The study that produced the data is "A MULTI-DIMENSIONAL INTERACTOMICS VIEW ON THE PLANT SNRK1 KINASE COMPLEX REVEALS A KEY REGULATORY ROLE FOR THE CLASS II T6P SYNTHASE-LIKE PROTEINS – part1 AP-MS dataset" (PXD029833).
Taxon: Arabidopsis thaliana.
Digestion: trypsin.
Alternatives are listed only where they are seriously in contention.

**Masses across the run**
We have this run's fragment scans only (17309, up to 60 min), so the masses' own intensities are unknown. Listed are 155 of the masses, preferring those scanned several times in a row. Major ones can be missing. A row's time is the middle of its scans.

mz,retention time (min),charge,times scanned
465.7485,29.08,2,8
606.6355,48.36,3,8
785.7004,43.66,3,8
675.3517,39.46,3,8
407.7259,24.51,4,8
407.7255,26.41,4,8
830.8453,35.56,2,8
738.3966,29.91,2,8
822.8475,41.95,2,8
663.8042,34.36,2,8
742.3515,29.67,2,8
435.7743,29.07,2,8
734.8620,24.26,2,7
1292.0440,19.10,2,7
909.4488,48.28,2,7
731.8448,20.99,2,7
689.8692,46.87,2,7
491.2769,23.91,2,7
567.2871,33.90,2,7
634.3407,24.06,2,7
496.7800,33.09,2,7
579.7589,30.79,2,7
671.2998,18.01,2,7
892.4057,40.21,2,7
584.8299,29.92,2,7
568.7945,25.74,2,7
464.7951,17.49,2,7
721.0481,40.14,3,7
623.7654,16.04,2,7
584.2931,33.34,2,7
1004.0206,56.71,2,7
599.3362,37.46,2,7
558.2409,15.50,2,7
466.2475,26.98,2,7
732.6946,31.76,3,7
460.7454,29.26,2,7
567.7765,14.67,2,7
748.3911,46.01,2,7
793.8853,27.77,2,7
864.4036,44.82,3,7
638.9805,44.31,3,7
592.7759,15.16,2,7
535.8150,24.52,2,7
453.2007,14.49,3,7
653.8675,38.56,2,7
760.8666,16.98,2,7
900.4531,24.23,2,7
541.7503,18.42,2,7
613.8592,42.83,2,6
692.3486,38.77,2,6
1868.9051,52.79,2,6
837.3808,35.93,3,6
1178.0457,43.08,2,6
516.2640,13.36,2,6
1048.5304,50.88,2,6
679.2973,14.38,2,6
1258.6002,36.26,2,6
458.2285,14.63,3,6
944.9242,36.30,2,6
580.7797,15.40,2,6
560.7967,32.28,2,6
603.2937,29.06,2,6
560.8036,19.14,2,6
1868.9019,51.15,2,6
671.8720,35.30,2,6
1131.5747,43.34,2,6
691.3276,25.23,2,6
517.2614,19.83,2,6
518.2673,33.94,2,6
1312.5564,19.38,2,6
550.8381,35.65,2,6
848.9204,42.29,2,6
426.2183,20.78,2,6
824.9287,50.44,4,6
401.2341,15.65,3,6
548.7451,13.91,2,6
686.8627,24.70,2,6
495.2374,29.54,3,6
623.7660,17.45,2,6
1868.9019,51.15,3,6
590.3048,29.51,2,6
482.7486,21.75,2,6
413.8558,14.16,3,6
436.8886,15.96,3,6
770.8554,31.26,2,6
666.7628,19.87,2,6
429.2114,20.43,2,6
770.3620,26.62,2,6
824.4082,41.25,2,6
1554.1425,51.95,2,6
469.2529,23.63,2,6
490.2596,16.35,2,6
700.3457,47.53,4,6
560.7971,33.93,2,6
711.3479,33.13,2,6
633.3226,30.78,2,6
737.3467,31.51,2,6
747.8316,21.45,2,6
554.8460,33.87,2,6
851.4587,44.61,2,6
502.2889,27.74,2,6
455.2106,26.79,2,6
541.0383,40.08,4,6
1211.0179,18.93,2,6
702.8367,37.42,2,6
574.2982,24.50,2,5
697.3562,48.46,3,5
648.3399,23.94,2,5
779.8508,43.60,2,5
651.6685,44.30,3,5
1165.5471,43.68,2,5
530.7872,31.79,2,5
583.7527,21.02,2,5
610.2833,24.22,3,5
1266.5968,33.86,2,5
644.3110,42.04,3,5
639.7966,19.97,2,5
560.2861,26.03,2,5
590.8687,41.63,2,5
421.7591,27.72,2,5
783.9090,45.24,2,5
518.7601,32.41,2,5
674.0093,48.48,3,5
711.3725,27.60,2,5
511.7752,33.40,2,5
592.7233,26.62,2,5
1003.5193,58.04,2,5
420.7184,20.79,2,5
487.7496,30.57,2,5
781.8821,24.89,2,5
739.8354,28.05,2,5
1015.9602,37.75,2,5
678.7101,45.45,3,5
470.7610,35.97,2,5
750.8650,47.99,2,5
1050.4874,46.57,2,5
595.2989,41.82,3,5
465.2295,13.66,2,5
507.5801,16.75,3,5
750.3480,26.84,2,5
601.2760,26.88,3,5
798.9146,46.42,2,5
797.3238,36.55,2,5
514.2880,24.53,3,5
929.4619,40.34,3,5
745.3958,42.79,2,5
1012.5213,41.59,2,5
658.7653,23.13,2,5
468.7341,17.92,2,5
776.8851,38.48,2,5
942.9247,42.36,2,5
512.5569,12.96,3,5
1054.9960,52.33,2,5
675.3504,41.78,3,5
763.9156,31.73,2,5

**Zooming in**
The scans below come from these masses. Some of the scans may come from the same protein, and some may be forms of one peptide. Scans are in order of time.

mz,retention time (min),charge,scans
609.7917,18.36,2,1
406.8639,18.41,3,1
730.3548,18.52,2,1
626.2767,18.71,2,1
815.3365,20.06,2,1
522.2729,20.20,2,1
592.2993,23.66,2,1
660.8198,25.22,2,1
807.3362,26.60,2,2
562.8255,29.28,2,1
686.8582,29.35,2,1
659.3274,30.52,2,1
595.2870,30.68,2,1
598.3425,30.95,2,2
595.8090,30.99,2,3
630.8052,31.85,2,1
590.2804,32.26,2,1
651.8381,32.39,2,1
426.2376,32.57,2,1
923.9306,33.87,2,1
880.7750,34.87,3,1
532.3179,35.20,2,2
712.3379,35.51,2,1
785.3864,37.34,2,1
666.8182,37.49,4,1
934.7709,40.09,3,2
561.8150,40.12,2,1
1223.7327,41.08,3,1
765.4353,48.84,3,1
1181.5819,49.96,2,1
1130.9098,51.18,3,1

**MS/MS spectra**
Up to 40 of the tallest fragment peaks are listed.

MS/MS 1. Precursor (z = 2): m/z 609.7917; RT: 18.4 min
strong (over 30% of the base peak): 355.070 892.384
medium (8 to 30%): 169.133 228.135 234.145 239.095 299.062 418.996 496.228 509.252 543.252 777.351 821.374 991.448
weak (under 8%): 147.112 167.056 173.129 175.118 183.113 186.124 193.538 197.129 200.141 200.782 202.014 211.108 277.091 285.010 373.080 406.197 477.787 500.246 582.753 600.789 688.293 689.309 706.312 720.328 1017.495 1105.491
Best hit: LNVDAYHGDSK
Estimated confidence: 99%
Fragment ions: 147.112 -> y1 | 200.141 -> a2 | 211.108 -> b2-NH3 | 228.135 -> b2 | 234.145 -> y2 | 406.197 -> y4 | 496.228 -> y9++ | 543.252 -> y5 | 600.789 -> precursor-H2O++ | 706.312 -> y6 | 777.351 -> y7 | 892.384 -> y8 | 991.448 -> y9 | 1105.491 -> y10

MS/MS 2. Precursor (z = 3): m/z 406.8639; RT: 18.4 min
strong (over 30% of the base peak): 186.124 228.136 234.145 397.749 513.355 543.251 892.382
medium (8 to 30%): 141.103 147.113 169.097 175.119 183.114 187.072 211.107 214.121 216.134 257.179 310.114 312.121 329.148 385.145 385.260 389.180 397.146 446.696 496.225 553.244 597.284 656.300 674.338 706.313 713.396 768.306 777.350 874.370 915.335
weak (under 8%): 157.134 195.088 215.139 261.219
Same neutral mass as scan 1, at another charge and at about the same time. Shared peaks include scan 1's b2, y1, y2, y5, y6, y7, y8 and y9++.
Best hit: LNVDAYHGDSK
Estimated confidence: 99%
Fragment ions: 147.113 -> y1 | 186.124 -> internal-NV-CO | 187.072 -> internal-DA | 195.088 -> y4-NH3++ | 211.107 -> b2-NH3 | 214.121 -> internal-NV | 216.134 -> y2-H2O | 228.136 -> b2 | 234.145 -> y2 | 310.114 -> internal-HGD | 329.148 -> internal-NVD | 389.180 -> y7++ | 397.146 -> internal-HGDS | 446.696 -> y8++ | 496.225 -> y9++ | 543.251 -> y5 | 553.244 -> y10++ | 706.313 -> y6 | 777.350 -> y7 | 874.370 -> y8-H2O | 892.382 -> y8

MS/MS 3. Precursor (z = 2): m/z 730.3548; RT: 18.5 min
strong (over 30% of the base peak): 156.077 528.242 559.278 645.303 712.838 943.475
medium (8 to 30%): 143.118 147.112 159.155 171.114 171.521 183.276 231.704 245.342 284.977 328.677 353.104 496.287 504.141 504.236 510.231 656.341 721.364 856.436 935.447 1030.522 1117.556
Best hit: GLGDSSSSLKPTSSH
Estimated confidence: 99%
Fragment ions: 143.118 -> a2 | 156.077 -> y1 | 171.114 -> b2 | 510.231 -> y5-H2O | 528.242 -> y5 | 559.278 -> y11++ | 645.303 -> y13++ | 656.341 -> y6 | 856.436 -> y8 | 943.475 -> y9 | 1030.522 -> y10 | 1117.556 -> y11

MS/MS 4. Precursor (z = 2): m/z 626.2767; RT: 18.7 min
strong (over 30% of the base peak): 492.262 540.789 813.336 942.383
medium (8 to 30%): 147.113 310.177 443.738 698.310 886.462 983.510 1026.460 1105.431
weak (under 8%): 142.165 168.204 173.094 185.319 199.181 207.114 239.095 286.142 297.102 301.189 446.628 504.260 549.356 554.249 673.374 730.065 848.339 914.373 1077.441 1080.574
Best hit: [Gln->pyro-Glu]-QRSDLDDEYK
Estimated confidence: 90%
Fragment ions: 147.113 -> y1 | 310.177 -> y2 | 554.249 -> y4 | 698.310 -> b6 | 813.336 -> b7 | 942.383 -> b8 | 1105.431 -> b9

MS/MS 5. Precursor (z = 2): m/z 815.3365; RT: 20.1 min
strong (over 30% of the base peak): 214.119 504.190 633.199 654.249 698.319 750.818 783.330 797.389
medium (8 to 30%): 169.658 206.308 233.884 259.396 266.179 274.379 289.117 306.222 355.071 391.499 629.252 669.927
Best hit: [Gln->pyro-Glu]-QMQM[Oxidation]DAEVHEEQR
Estimated confidence: 60%
Other contenders: [Gln->pyro-Glu]-QM[Oxidation]QMDAEVHEEQR 25%
Too few site-determining ions to place the modification firmly.
Fragment ions, taking the likeliest candidate: 633.199 -> b5 | 698.319 -> y5 | 750.818 -> y12-H2O++ | 797.389 -> y6

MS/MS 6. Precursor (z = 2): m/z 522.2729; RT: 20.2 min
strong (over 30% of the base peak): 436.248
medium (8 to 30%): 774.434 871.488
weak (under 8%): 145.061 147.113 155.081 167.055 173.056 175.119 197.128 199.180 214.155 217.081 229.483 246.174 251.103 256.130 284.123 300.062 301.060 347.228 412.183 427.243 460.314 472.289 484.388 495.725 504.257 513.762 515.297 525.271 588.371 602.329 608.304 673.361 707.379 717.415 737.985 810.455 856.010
Best hit: GDPGEQLTVK
Estimated confidence: 99%
Fragment ions: 145.061 -> a2 | 147.113 -> y1 | 155.081 -> internal-PG | 173.056 -> b2 | 284.123 -> internal-PGE | 347.228 -> y3 | 412.183 -> internal-PGEQ | 427.243 -> y8-H2O++ | 436.248 -> y8++ | 460.314 -> y4 | 513.762 -> precursor-NH3++ | 525.271 -> internal-PGEQL | 588.371 -> y5 | 717.415 -> y6 | 774.434 -> y7 | 871.488 -> y8

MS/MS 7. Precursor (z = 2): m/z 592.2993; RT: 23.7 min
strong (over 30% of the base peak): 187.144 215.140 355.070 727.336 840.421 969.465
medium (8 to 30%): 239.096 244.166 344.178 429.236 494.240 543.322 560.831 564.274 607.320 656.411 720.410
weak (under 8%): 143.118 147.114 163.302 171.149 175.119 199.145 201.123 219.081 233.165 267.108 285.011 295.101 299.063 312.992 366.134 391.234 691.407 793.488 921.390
Best hit: TIEIYSNSTR
Estimated confidence: 99%
Fragment ions: 175.119 -> y1 | 187.144 -> a2 | 215.140 -> b2 | 344.178 -> b3 | 564.274 -> y5 | 727.336 -> y6 | 840.421 -> y7 | 969.465 -> y8

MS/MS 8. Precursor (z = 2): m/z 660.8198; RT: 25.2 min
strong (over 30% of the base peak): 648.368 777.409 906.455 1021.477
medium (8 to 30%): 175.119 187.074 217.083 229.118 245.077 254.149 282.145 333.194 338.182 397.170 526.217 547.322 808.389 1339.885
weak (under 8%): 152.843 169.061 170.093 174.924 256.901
Best hit: EGIDEETSTALR
Estimated confidence: 99%
Fragment ions: 169.061 -> b2-H2O | 175.119 -> y1 | 187.074 -> b2 | 217.083 -> internal-DE-CO | 229.118 -> internal-ID | 245.077 -> internal-DE | 282.145 -> b3-H2O | 397.170 -> b4-H2O | 526.217 -> b5-H2O | 547.322 -> y5 | 648.368 -> y6 | 777.409 -> y7 | 906.455 -> y8 | 1021.477 -> y9

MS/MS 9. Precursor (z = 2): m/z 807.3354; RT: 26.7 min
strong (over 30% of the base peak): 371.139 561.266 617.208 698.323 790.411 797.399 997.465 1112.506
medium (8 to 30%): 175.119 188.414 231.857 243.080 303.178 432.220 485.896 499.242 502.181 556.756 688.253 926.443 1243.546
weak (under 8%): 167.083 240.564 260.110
Best hit: [Gln->pyro-Glu]-QMQMDAEVHEEQR
Estimated confidence: 99%
Fragment ions: 175.119 -> y1 | 243.080 -> b2 | 260.110 -> internal-MQ | 303.178 -> y2 | 371.139 -> b3 | 432.220 -> y3 | 499.242 -> y8++ | 502.181 -> b4 | 556.756 -> y9++ | 561.266 -> y4 | 617.208 -> b5 | 688.253 -> b6 | 698.323 -> y5 | 797.399 -> y6 | 926.443 -> y7 | 997.465 -> y8 | 1112.506 -> y9 | 1243.546 -> y10

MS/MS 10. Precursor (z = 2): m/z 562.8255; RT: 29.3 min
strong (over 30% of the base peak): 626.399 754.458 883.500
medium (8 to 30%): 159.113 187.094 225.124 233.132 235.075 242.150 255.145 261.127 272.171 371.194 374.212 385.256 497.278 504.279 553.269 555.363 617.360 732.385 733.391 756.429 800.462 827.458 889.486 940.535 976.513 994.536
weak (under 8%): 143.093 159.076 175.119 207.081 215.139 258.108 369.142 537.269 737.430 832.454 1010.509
Best hit: LQEQAGLIPR
Estimated confidence: 99%
Fragment ions: 175.119 -> y1 | 225.124 -> b2-NH3 | 242.150 -> b2 | 255.145 -> y2-NH3 | 258.108 -> internal-QE | 272.171 -> y2 | 371.194 -> b3 | 385.256 -> y3 | 497.278 -> y9-H2O++ | 555.363 -> y5 | 626.399 -> y6 | 737.430 -> y7-NH3 | 754.458 -> y7 | 883.500 -> y8 | 994.536 -> y9-NH3

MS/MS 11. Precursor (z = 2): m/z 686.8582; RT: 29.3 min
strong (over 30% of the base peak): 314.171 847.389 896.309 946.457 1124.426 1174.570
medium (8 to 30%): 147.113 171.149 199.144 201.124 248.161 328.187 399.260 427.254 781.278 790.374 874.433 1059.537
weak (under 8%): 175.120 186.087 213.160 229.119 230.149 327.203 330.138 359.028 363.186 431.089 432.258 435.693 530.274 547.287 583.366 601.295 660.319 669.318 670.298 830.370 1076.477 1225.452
Best hit: VVDIVGNEDAVSR
Estimated confidence: 99%
Fragment ions: 171.149 -> a2 | 175.120 -> y1 | 199.144 -> b2 | 201.124 -> internal-DI-CO | 213.160 -> internal-IV | 229.119 -> internal-DI | 314.171 -> b3 | 328.187 -> internal-VDI | 399.260 -> a4 | 427.254 -> b4 | 432.258 -> y4 | 530.274 -> y10++ | 547.287 -> y5 | 790.374 -> y7 | 830.370 -> y8-NH3 | 847.389 -> y8 | 946.457 -> y9 | 1059.537 -> y10 | 1174.570 -> y11

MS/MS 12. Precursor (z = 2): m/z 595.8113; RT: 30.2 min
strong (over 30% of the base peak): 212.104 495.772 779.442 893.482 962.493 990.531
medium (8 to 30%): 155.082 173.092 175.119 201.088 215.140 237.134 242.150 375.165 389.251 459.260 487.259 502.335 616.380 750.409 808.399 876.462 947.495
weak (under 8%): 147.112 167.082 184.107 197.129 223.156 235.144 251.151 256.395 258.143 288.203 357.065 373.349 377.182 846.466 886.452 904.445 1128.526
Best hit: AEPNYNLTIR
Estimated confidence: 99%
Fragment ions: 173.092 -> a2 | 175.119 -> y1 | 184.107 -> internal-PN-CO | 197.129 -> internal-LT-H2O | 201.088 -> b2 | 212.104 -> internal-PN | 215.140 -> internal-LT | 288.203 -> y2 | 375.165 -> internal-PNY | 389.251 -> y3 | 487.259 -> y8-NH3++ | 495.772 -> y8++ | 502.335 -> y4 | 616.380 -> y5 | 779.442 -> y6 | 876.462 -> y7-NH3 | 893.482 -> y7 | 990.531 -> y8

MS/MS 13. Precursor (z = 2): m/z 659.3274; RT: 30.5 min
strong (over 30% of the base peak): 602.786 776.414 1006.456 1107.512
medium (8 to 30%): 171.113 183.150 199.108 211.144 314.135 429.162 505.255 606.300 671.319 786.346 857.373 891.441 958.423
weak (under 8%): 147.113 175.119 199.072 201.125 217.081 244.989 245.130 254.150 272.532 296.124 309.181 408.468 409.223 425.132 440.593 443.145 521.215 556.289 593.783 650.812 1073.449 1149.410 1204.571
Best hit: LPTDDGLTAQMR
Estimated confidence: 99%
Fragment ions: 171.113 -> internal-GL | 175.119 -> y1 | 183.150 -> a2 | 199.072 -> internal-TD-H2O | 199.108 -> internal-PT | 211.144 -> b2 | 217.081 -> internal-TD | 296.124 -> internal-PTD-H2O | 314.135 -> internal-PTD | 429.162 -> internal-PTDD | 505.255 -> y4 | 593.783 -> y11-H2O++ | 602.786 -> y11++ | 606.300 -> y5 | 650.812 -> precursor-NH3++ | 776.414 -> y7 | 891.441 -> y8 | 1006.456 -> y9 | 1107.512 -> y10 | 1204.571 -> y11

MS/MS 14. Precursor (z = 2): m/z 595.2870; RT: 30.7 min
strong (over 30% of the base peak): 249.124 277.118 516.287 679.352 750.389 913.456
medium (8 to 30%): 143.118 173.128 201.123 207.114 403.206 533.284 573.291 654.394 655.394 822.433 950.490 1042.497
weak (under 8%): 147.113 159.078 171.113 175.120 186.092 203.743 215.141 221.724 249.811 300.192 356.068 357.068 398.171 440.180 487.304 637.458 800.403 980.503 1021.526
Best hit: FEYAYLNNR
Estimated confidence: 99%
Fragment ions: 175.120 -> y1 | 249.124 -> a2 | 277.118 -> b2 | 398.171 -> internal-YAY | 403.206 -> y3 | 440.180 -> b3 | 516.287 -> y4 | 679.352 -> y5 | 750.389 -> y6 | 913.456 -> y7 | 1042.497 -> y8

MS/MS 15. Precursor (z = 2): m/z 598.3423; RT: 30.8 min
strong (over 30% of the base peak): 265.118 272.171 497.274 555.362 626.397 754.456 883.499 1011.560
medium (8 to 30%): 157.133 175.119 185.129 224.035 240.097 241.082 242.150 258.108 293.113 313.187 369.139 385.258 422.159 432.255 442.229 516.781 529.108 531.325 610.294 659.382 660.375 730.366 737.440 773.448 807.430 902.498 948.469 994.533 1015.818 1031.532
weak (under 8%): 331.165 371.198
Relative to scan 10, the neutral mass is about 71.03 Da heavier. The peaks in common include scan 10's y1, y2, y3, y5, y6, y7 and y8. Moved by the same mass: scan 10's b2 to 313.187 (b3 here), b3 to 442.229 (b4 here).
Best hit: ALQEQAGLIPR
Estimated confidence: 99%
Fragment ions: 157.133 -> a2 | 175.119 -> y1 | 185.129 -> b2 | 240.097 -> internal-QE-H2O | 242.150 -> internal-LQ | 258.108 -> internal-QE | 272.171 -> y2 | 313.187 -> b3 | 385.258 -> y3 | 442.229 -> b4 | 497.274 -> y9-H2O++ | 555.362 -> y5 | 626.397 -> y6 | 754.456 -> y7 | 883.499 -> y8 | 994.533 -> y9-NH3 | 1011.560 -> y9
Likely also present: YEELQVTVGR (2+), giving 293.113 -> b2 | 422.159 -> b3 | 432.255 -> y4 | 531.325 -> y5 | 659.382 -> y6

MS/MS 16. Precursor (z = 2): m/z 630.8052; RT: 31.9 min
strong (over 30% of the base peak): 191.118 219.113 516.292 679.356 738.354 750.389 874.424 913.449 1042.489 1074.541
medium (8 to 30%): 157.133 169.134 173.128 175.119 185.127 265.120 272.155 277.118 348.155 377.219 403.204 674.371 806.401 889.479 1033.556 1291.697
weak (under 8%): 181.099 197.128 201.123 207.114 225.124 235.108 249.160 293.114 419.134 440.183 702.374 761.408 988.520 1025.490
Relative to scan 14, the neutral mass is about 71.04 Da heavier. Shared peaks include that scan's y1, y3, y4, y5, y6, y7 and y8. Moved by the same mass: that scan's b2 to 348.155 (b3 here).
Best hit: AFEYAYLNNR
Estimated confidence: 99%
Fragment ions: 175.119 -> y1 | 191.118 -> a2 | 207.114 -> internal-YA-CO | 219.113 -> b2 | 235.108 -> internal-YA | 265.120 -> internal-EY-CO | 277.118 -> internal-FE | 293.114 -> internal-EY | 348.155 -> b3 | 403.204 -> y3 | 440.183 -> internal-FEY | 516.292 -> y4 | 679.356 -> y5 | 750.389 -> y6 | 913.449 -> y7 | 1042.489 -> y8

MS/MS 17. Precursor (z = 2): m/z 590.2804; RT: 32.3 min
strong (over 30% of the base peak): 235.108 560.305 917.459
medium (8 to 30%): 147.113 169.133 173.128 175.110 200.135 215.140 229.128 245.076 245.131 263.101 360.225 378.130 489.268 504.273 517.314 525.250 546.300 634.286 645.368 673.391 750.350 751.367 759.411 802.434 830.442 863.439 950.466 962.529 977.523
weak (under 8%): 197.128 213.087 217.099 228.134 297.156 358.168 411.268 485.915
Best hit: DFDELAENVK
Estimated confidence: 99%
Fragment ions: 147.113 -> y1 | 235.108 -> a2 | 245.076 -> internal-DE | 263.101 -> b2 | 360.225 -> y3 | 378.130 -> b3 | 489.268 -> y4 | 560.305 -> y5 | 673.391 -> y6 | 802.434 -> y7 | 917.459 -> y8
Likely also present: SLFAGGVAGGVSR (2+), giving 546.300 -> y6 | 645.368 -> y7 | 759.411 -> y9 | 977.523 -> y11

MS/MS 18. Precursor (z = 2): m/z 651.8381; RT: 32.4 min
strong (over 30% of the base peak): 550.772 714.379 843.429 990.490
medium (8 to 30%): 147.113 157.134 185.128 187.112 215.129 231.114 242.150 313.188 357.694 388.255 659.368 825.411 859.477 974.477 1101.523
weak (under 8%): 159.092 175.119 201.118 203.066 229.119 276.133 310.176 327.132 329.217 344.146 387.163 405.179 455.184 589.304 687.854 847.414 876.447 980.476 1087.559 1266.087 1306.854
Best hit: ALQFEPNDAGIK
Estimated confidence: 99%
Fragment ions: 147.113 -> y1 | 157.134 -> a2 | 185.128 -> b2 | 242.150 -> internal-LQ | 276.133 -> internal-QF | 313.188 -> b3 | 327.132 -> internal-PND | 357.694 -> y7++ | 388.255 -> y4 | 405.179 -> internal-QFE | 550.772 -> y10-H2O++ | 589.304 -> b5 | 714.379 -> y7 | 825.411 -> y8-H2O | 843.429 -> y8 | 990.490 -> y9 | 1101.523 -> y10-NH3

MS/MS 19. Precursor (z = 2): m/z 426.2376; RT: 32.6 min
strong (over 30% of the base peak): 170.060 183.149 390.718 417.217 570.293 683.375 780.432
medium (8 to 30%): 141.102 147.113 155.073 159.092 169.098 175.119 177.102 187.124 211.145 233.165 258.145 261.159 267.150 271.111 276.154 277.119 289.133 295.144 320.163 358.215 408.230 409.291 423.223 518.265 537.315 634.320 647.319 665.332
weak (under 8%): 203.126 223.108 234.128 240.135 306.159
Best hit: APIFFEK
Estimated confidence: 99%
Fragment ions: 141.102 -> a2 | 147.113 -> y1 | 169.098 -> b2 | 183.149 -> internal-PI-CO | 211.145 -> internal-PI | 233.165 -> internal-IF-CO | 258.145 -> y2-H2O | 261.159 -> internal-IF | 267.150 -> internal-FF-CO | 276.154 -> y2 | 277.119 -> internal-FE | 295.144 -> internal-FF | 358.215 -> internal-PIF | 390.718 -> y6++ | 408.230 -> internal-IFF | 423.223 -> y3 | 570.293 -> y4 | 634.320 -> internal-PIFFE | 683.375 -> y5 | 780.432 -> y6

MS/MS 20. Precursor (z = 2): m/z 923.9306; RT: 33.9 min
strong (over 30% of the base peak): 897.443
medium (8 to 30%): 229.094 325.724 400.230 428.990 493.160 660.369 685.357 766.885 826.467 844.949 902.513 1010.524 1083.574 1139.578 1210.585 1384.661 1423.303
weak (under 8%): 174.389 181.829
Best hit: NNSFSSAEIPDVADQPR
Estimated confidence: 99%
Fragment ions: 229.094 -> b2 | 400.230 -> y3 | 685.357 -> y6 | 897.443 -> y8 | 1010.524 -> y9 | 1139.578 -> y10 | 1210.585 -> y11 | 1384.661 -> y13

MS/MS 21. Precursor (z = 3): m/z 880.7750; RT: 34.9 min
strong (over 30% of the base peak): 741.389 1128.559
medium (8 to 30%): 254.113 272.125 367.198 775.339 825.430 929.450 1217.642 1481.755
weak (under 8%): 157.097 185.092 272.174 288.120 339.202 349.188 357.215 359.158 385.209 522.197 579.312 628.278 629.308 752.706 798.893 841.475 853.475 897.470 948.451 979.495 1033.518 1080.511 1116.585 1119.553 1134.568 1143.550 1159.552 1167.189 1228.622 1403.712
Best hit: SPSLPTTVSSSDPHLTHAPVPMEPR
Estimated confidence: 90%
Fragment ions: 157.097 -> a2 | 185.092 -> b2 | 254.113 -> b3-H2O | 272.125 -> b3 | 272.174 -> y2 | 357.215 -> a4 | 367.198 -> b4-H2O | 385.209 -> b4 | 629.308 -> y5 | 741.389 -> y13++ | 825.430 -> y7 | 929.450 -> y17++ | 1033.518 -> y9 | 1119.553 -> y21-H2O++ | 1128.559 -> y21++ | 1134.568 -> y10 | 1159.552 -> b12 | 1228.622 -> y23++ | 1481.755 -> y13

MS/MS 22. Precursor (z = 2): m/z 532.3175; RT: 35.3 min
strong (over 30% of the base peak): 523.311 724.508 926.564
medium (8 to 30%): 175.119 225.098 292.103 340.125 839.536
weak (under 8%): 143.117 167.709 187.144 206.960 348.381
Best hit: HSDPLLLIR
Estimated confidence: 99%
Fragment ions: 175.119 -> y1 | 225.098 -> b2 | 340.125 -> b3 | 523.311 -> precursor-H2O++ | 724.508 -> y6 | 839.536 -> y7 | 926.564 -> y8

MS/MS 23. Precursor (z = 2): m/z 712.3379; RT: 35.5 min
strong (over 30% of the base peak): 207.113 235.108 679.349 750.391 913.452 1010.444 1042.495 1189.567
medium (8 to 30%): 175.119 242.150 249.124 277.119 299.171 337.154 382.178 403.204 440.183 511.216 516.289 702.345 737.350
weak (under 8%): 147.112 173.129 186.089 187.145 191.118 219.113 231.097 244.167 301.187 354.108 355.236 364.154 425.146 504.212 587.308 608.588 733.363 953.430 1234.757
Relative to scan 16, this peptide measures about 163.07 Da heavier. The peaks in common include that scan's y1, y3, y4, y5, y6, y7 and y8. Shifted by that mass: scan 16's b2 to 382.178 (b3 here), b3 to 511.216 (b4 here).
Best hit: YAFEYAYLNNR
Estimated confidence: 99%
Fragment ions: 175.119 -> y1 | 191.118 -> internal-AF-CO | 207.113 -> a2 | 219.113 -> internal-AF | 235.108 -> b2 | 249.124 -> internal-FE-CO | 277.119 -> internal-FE | 382.178 -> b3 | 403.204 -> y3 | 440.183 -> internal-FEY | 511.216 -> b4 | 516.289 -> y4 | 679.349 -> y5 | 733.363 -> y6-NH3 | 750.391 -> y6 | 913.452 -> y7 | 1042.495 -> y8 | 1189.567 -> y9

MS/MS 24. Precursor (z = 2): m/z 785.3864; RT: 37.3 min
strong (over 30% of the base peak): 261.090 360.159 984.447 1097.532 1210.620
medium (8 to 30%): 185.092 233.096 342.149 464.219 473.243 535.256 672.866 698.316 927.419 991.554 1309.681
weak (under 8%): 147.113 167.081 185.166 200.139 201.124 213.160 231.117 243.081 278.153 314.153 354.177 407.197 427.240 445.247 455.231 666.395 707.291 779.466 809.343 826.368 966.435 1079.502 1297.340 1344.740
Best hit: EMVILGTQYAGEMK
Estimated confidence: 99%
Fragment ions: 147.113 -> y1 | 185.166 -> internal-VI-CO | 213.160 -> internal-VI | 231.117 -> internal-MV | 233.096 -> a2 | 243.081 -> b2-H2O | 261.090 -> b2 | 278.153 -> y2 | 342.149 -> b3-H2O | 360.159 -> b3 | 407.197 -> y3 | 445.247 -> a4 | 455.231 -> b4-H2O | 464.219 -> y4 | 473.243 -> b4 | 535.256 -> y5 | 698.316 -> y6 | 809.343 -> y7-NH3 | 826.368 -> y7 | 927.419 -> y8 | 966.435 -> y9-H2O | 984.447 -> y9 | 1097.532 -> y10 | 1210.620 -> y11 | 1309.681 -> y12

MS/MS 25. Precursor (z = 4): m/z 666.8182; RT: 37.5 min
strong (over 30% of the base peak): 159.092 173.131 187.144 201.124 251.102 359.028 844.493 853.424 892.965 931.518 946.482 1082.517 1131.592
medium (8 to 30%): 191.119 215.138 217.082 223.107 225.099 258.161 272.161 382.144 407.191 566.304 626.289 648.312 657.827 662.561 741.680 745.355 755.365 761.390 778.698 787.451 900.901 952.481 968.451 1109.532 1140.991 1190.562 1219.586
Best hit: no reliable match

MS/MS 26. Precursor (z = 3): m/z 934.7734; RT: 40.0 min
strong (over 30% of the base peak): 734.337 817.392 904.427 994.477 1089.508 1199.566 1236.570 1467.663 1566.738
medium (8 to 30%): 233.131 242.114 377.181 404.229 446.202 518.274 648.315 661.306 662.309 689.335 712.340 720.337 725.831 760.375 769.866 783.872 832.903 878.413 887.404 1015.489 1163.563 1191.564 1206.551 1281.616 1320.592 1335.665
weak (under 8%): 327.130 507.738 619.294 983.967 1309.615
Best hit: SGPYGQTFRPDNFVFGQSGAGNNWAK
Estimated confidence: 99%
Fragment ions: 242.114 -> b3 | 327.130 -> internal-PDN | 377.181 -> internal-QTF | 404.229 -> y3 | 446.202 -> internal-PYGQ | 507.738 -> y10-H2O++ | 518.274 -> y4 | 689.335 -> y6 | 720.337 -> internal-PDNFVF | 725.831 -> b13-NH3++ | 734.337 -> b13++ | 760.375 -> y7 | 783.872 -> b14++ | 817.392 -> y8 | 887.404 -> y9-NH3 | 904.427 -> y9 | 994.477 -> b9 | 1089.508 -> y11 | 1199.566 -> y22++ | 1206.551 -> b11 | 1236.570 -> y12 | 1320.592 -> b12 | 1467.663 -> b13 | 1566.738 -> b14

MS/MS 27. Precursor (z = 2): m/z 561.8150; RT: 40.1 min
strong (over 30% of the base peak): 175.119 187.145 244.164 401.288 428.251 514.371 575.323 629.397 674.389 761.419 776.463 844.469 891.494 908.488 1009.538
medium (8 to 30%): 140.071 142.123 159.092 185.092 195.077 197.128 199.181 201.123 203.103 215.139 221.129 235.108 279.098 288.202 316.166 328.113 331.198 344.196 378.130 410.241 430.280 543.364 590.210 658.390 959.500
Best hit: LTFSVFPSPK
Estimated confidence: 99%
Fragment ions: 185.092 -> internal-PS | 187.145 -> a2 | 197.128 -> b2-H2O | 215.139 -> b2 | 235.108 -> internal-FS | 244.164 -> y2 | 331.198 -> y3 | 344.196 -> b3-H2O | 410.241 -> y4-H2O | 428.251 -> y4 | 575.323 -> y5 | 674.389 -> y6 | 761.419 -> y7 | 908.488 -> y8 | 1009.538 -> y9

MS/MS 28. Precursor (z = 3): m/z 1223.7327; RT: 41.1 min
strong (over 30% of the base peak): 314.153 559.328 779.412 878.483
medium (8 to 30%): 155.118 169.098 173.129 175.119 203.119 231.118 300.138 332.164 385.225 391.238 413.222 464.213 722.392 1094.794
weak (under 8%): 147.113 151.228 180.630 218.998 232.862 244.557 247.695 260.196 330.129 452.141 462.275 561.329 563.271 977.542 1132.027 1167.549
Best hit: unassigned

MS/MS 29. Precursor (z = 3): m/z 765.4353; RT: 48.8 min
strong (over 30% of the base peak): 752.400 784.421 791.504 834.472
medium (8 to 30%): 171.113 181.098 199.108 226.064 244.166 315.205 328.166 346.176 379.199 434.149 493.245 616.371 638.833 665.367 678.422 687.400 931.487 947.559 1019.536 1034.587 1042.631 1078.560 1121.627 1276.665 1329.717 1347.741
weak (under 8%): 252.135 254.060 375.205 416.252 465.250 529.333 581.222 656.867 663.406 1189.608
Best hit: KPPIEILPPGMSSIFASITAPK
Estimated confidence: 99%
Fragment ions: 244.166 -> y2 | 252.135 -> internal-PPG | 315.205 -> y3 | 416.252 -> y4 | 529.333 -> y5 | 616.371 -> y6 | 663.406 -> internal-PPIEIL | 665.367 -> b13-H2O++ | 678.422 -> b6 | 687.400 -> y7 | 752.400 -> y15++ | 791.504 -> b7 | 834.472 -> y8 | 947.559 -> y9 | 1034.587 -> y10 | 1042.631 -> b10 | 1121.627 -> y11 | 1329.717 -> b13-H2O | 1347.741 -> b13

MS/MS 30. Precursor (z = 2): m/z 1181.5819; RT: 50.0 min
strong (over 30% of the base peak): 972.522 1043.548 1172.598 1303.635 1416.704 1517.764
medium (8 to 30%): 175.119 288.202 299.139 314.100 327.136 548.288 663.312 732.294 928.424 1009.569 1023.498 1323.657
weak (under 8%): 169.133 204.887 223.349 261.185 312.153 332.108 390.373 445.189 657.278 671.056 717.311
Best hit: EDSELSALTLMEAPLVDMEIR
Estimated confidence: 99%
Fragment ions: 175.119 -> y1 | 288.202 -> y2 | 314.100 -> b3-H2O | 332.108 -> b3 | 445.189 -> internal-DSEL | 548.288 -> y4 | 663.312 -> y5 | 732.294 -> b7 | 928.424 -> b9-H2O | 972.522 -> y8 | 1043.548 -> y9 | 1172.598 -> y10 | 1303.635 -> y11 | 1416.704 -> y12 | 1517.764 -> y13

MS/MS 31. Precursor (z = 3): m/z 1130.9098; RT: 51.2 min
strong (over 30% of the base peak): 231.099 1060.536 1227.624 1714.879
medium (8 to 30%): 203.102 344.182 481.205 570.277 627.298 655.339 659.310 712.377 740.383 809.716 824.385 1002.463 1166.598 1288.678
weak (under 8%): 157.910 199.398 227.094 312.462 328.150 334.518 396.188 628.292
Best hit: TEIFGFEIPTEIEGIPSEILDPVNSWSDKK
Estimated confidence: 60%
Fragment ions: 203.102 -> a2 | 231.099 -> b2 | 328.150 -> internal-PTE | 344.182 -> b3 | 570.277 -> internal-PTEIE | 627.298 -> internal-PTEIEG | 824.385 -> b7 | 1060.536 -> y9 | 1227.624 -> y22++ | 1288.678 -> y11 | 1714.879 -> y15

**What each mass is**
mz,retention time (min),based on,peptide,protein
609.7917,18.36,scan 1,LNVDAYHGDSK,EULS3
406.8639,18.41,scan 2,LNVDAYHGDSK,EULS3
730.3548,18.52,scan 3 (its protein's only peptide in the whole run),GLGDSSSSLKPTSSH,"alpha,alpha-trehalose-phosphate synthase (UDP-forming) (A0A654EMT0) (rests on one peptide)"
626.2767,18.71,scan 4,[Gln->pyro-Glu]-QRSDLDDEYK,CBF1-interacting co-repressor CIR N-terminal domain-containing protein (A0A654F1U4)
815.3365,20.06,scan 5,[Gln->pyro-Glu]-QMQM[Oxidation]DAEVHEEQR (site uncertain),CBF1-interacting co-repressor CIR N-terminal domain-containing protein (A0A654F1U4)
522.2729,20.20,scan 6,GDPGEQLTVK,TWD40-2
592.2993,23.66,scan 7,TIEIYSNSTR,RFC2
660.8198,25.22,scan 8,EGIDEETSTALR,CYP40
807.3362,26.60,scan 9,[Gln->pyro-Glu]-QMQMDAEVHEEQR,CBF1-interacting co-repressor CIR N-terminal domain-containing protein (A0A654F1U4)
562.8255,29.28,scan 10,LQEQAGLIPR,CBF1-interacting co-repressor CIR N-terminal domain-containing protein (A0A654F1U4)
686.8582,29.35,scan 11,VVDIVGNEDAVSR,RFC2
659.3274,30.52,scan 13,LPTDDGLTAQMR,ELF5A-2
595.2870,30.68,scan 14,FEYAYLNNR,IDH1 (or a close relative)
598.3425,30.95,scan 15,ALQEQAGLIPR,CBF1-interacting co-repressor CIR N-terminal domain-containing protein (A0A654F1U4)
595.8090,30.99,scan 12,AEPNYNLTIR,EULS3
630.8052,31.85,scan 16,AFEYAYLNNR,IDH1 (or a close relative)
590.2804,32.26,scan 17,DFDELAENVK,LON1
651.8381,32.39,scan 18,ALQFEPNDAGIK,CYP40
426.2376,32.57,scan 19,APIFFEK,IDH1
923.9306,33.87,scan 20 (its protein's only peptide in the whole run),NNSFSSAEIPDVADQPR,RING1A (rests on one peptide)
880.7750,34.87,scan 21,SPSLPTTVSSSDPHLTHAPVPMEPR,hypothetical protein (A0A7G2F6T4)
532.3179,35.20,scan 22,HSDPLLLIR,CBF1-interacting co-repressor CIR N-terminal domain-containing protein (A0A654F1U4)
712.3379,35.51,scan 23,YAFEYAYLNNR,IDH1 (or a close relative)
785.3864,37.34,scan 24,EMVILGTQYAGEMK,PCK1 (or a close relative)
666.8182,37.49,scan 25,unassigned,-
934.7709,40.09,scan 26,SGPYGQTFRPDNFVFGQSGAGNNWAK,TUBB3
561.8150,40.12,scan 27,LTFSVFPSPK,TUBB3 (or a close relative)
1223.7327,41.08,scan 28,unassigned,-
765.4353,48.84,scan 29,KPPIEILPPGMSSIFASITAPK,TWD40-2
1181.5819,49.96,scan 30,EDSELSALTLMEAPLVDMEIR,GET3B
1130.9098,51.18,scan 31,TEIFGFEIPTEIEGIPSEILDPVNSWSDKK (uncertain),"PCK1, if the peptide is right"

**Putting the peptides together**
- Scans 1, 2 and 12: 2 peptides of Ricin B-like lectin EULS3 (EULS3, Q945P1). These scans cover residues 175-184 and 279-289 of its 317 residues.
- Scans 4, 5, 9, 10, 15 and 22: 5 peptides of CBF1-interacting co-repressor CIR N-terminal domain-containing protein (AN1_LOCUS10939, A0A654F1U4). These scans cover residues 54-64, 134-142, 316-325 and 412-424 of its 493 residues.
- Scans 6 and 29: 2 peptides of Transducin/WD40 repeat-like superfamily protein (TWD40-2, F4KIH8). These scans cover residues 457-466 and 1170-1191 of its 1377 residues.
- Scans 7 and 11: 2 peptides of Replication factor C subunit 2 (RFC2, Q9CAM7). These scans cover residues 26-38 and 136-145 of its 333 residues.
- Scans 8 and 18: 2 peptides of Peptidyl-prolyl cis-trans isomerase CYP40 (CYP40, Q9C566). These scans cover residues 249-260 and 324-335 of its 361 residues.
- Scans 14, 16, 19 and 23: 4 peptides of Isocitrate dehydrogenase [NAD] regulatory subunit 1, mitochondrial (IDH1, Q8LFC0). These scans cover residues 65-71 and 183-193 of its 367 residues. 3 of the peptides could also come from a close relative.
- Scans 26 and 27: 2 peptides of Tubulin beta-3 chain (TUBB3, Q9ASR0). These scans cover residues 78-103 and 165-174 of its 450 residues. 1 of the peptides could also come from a close relative.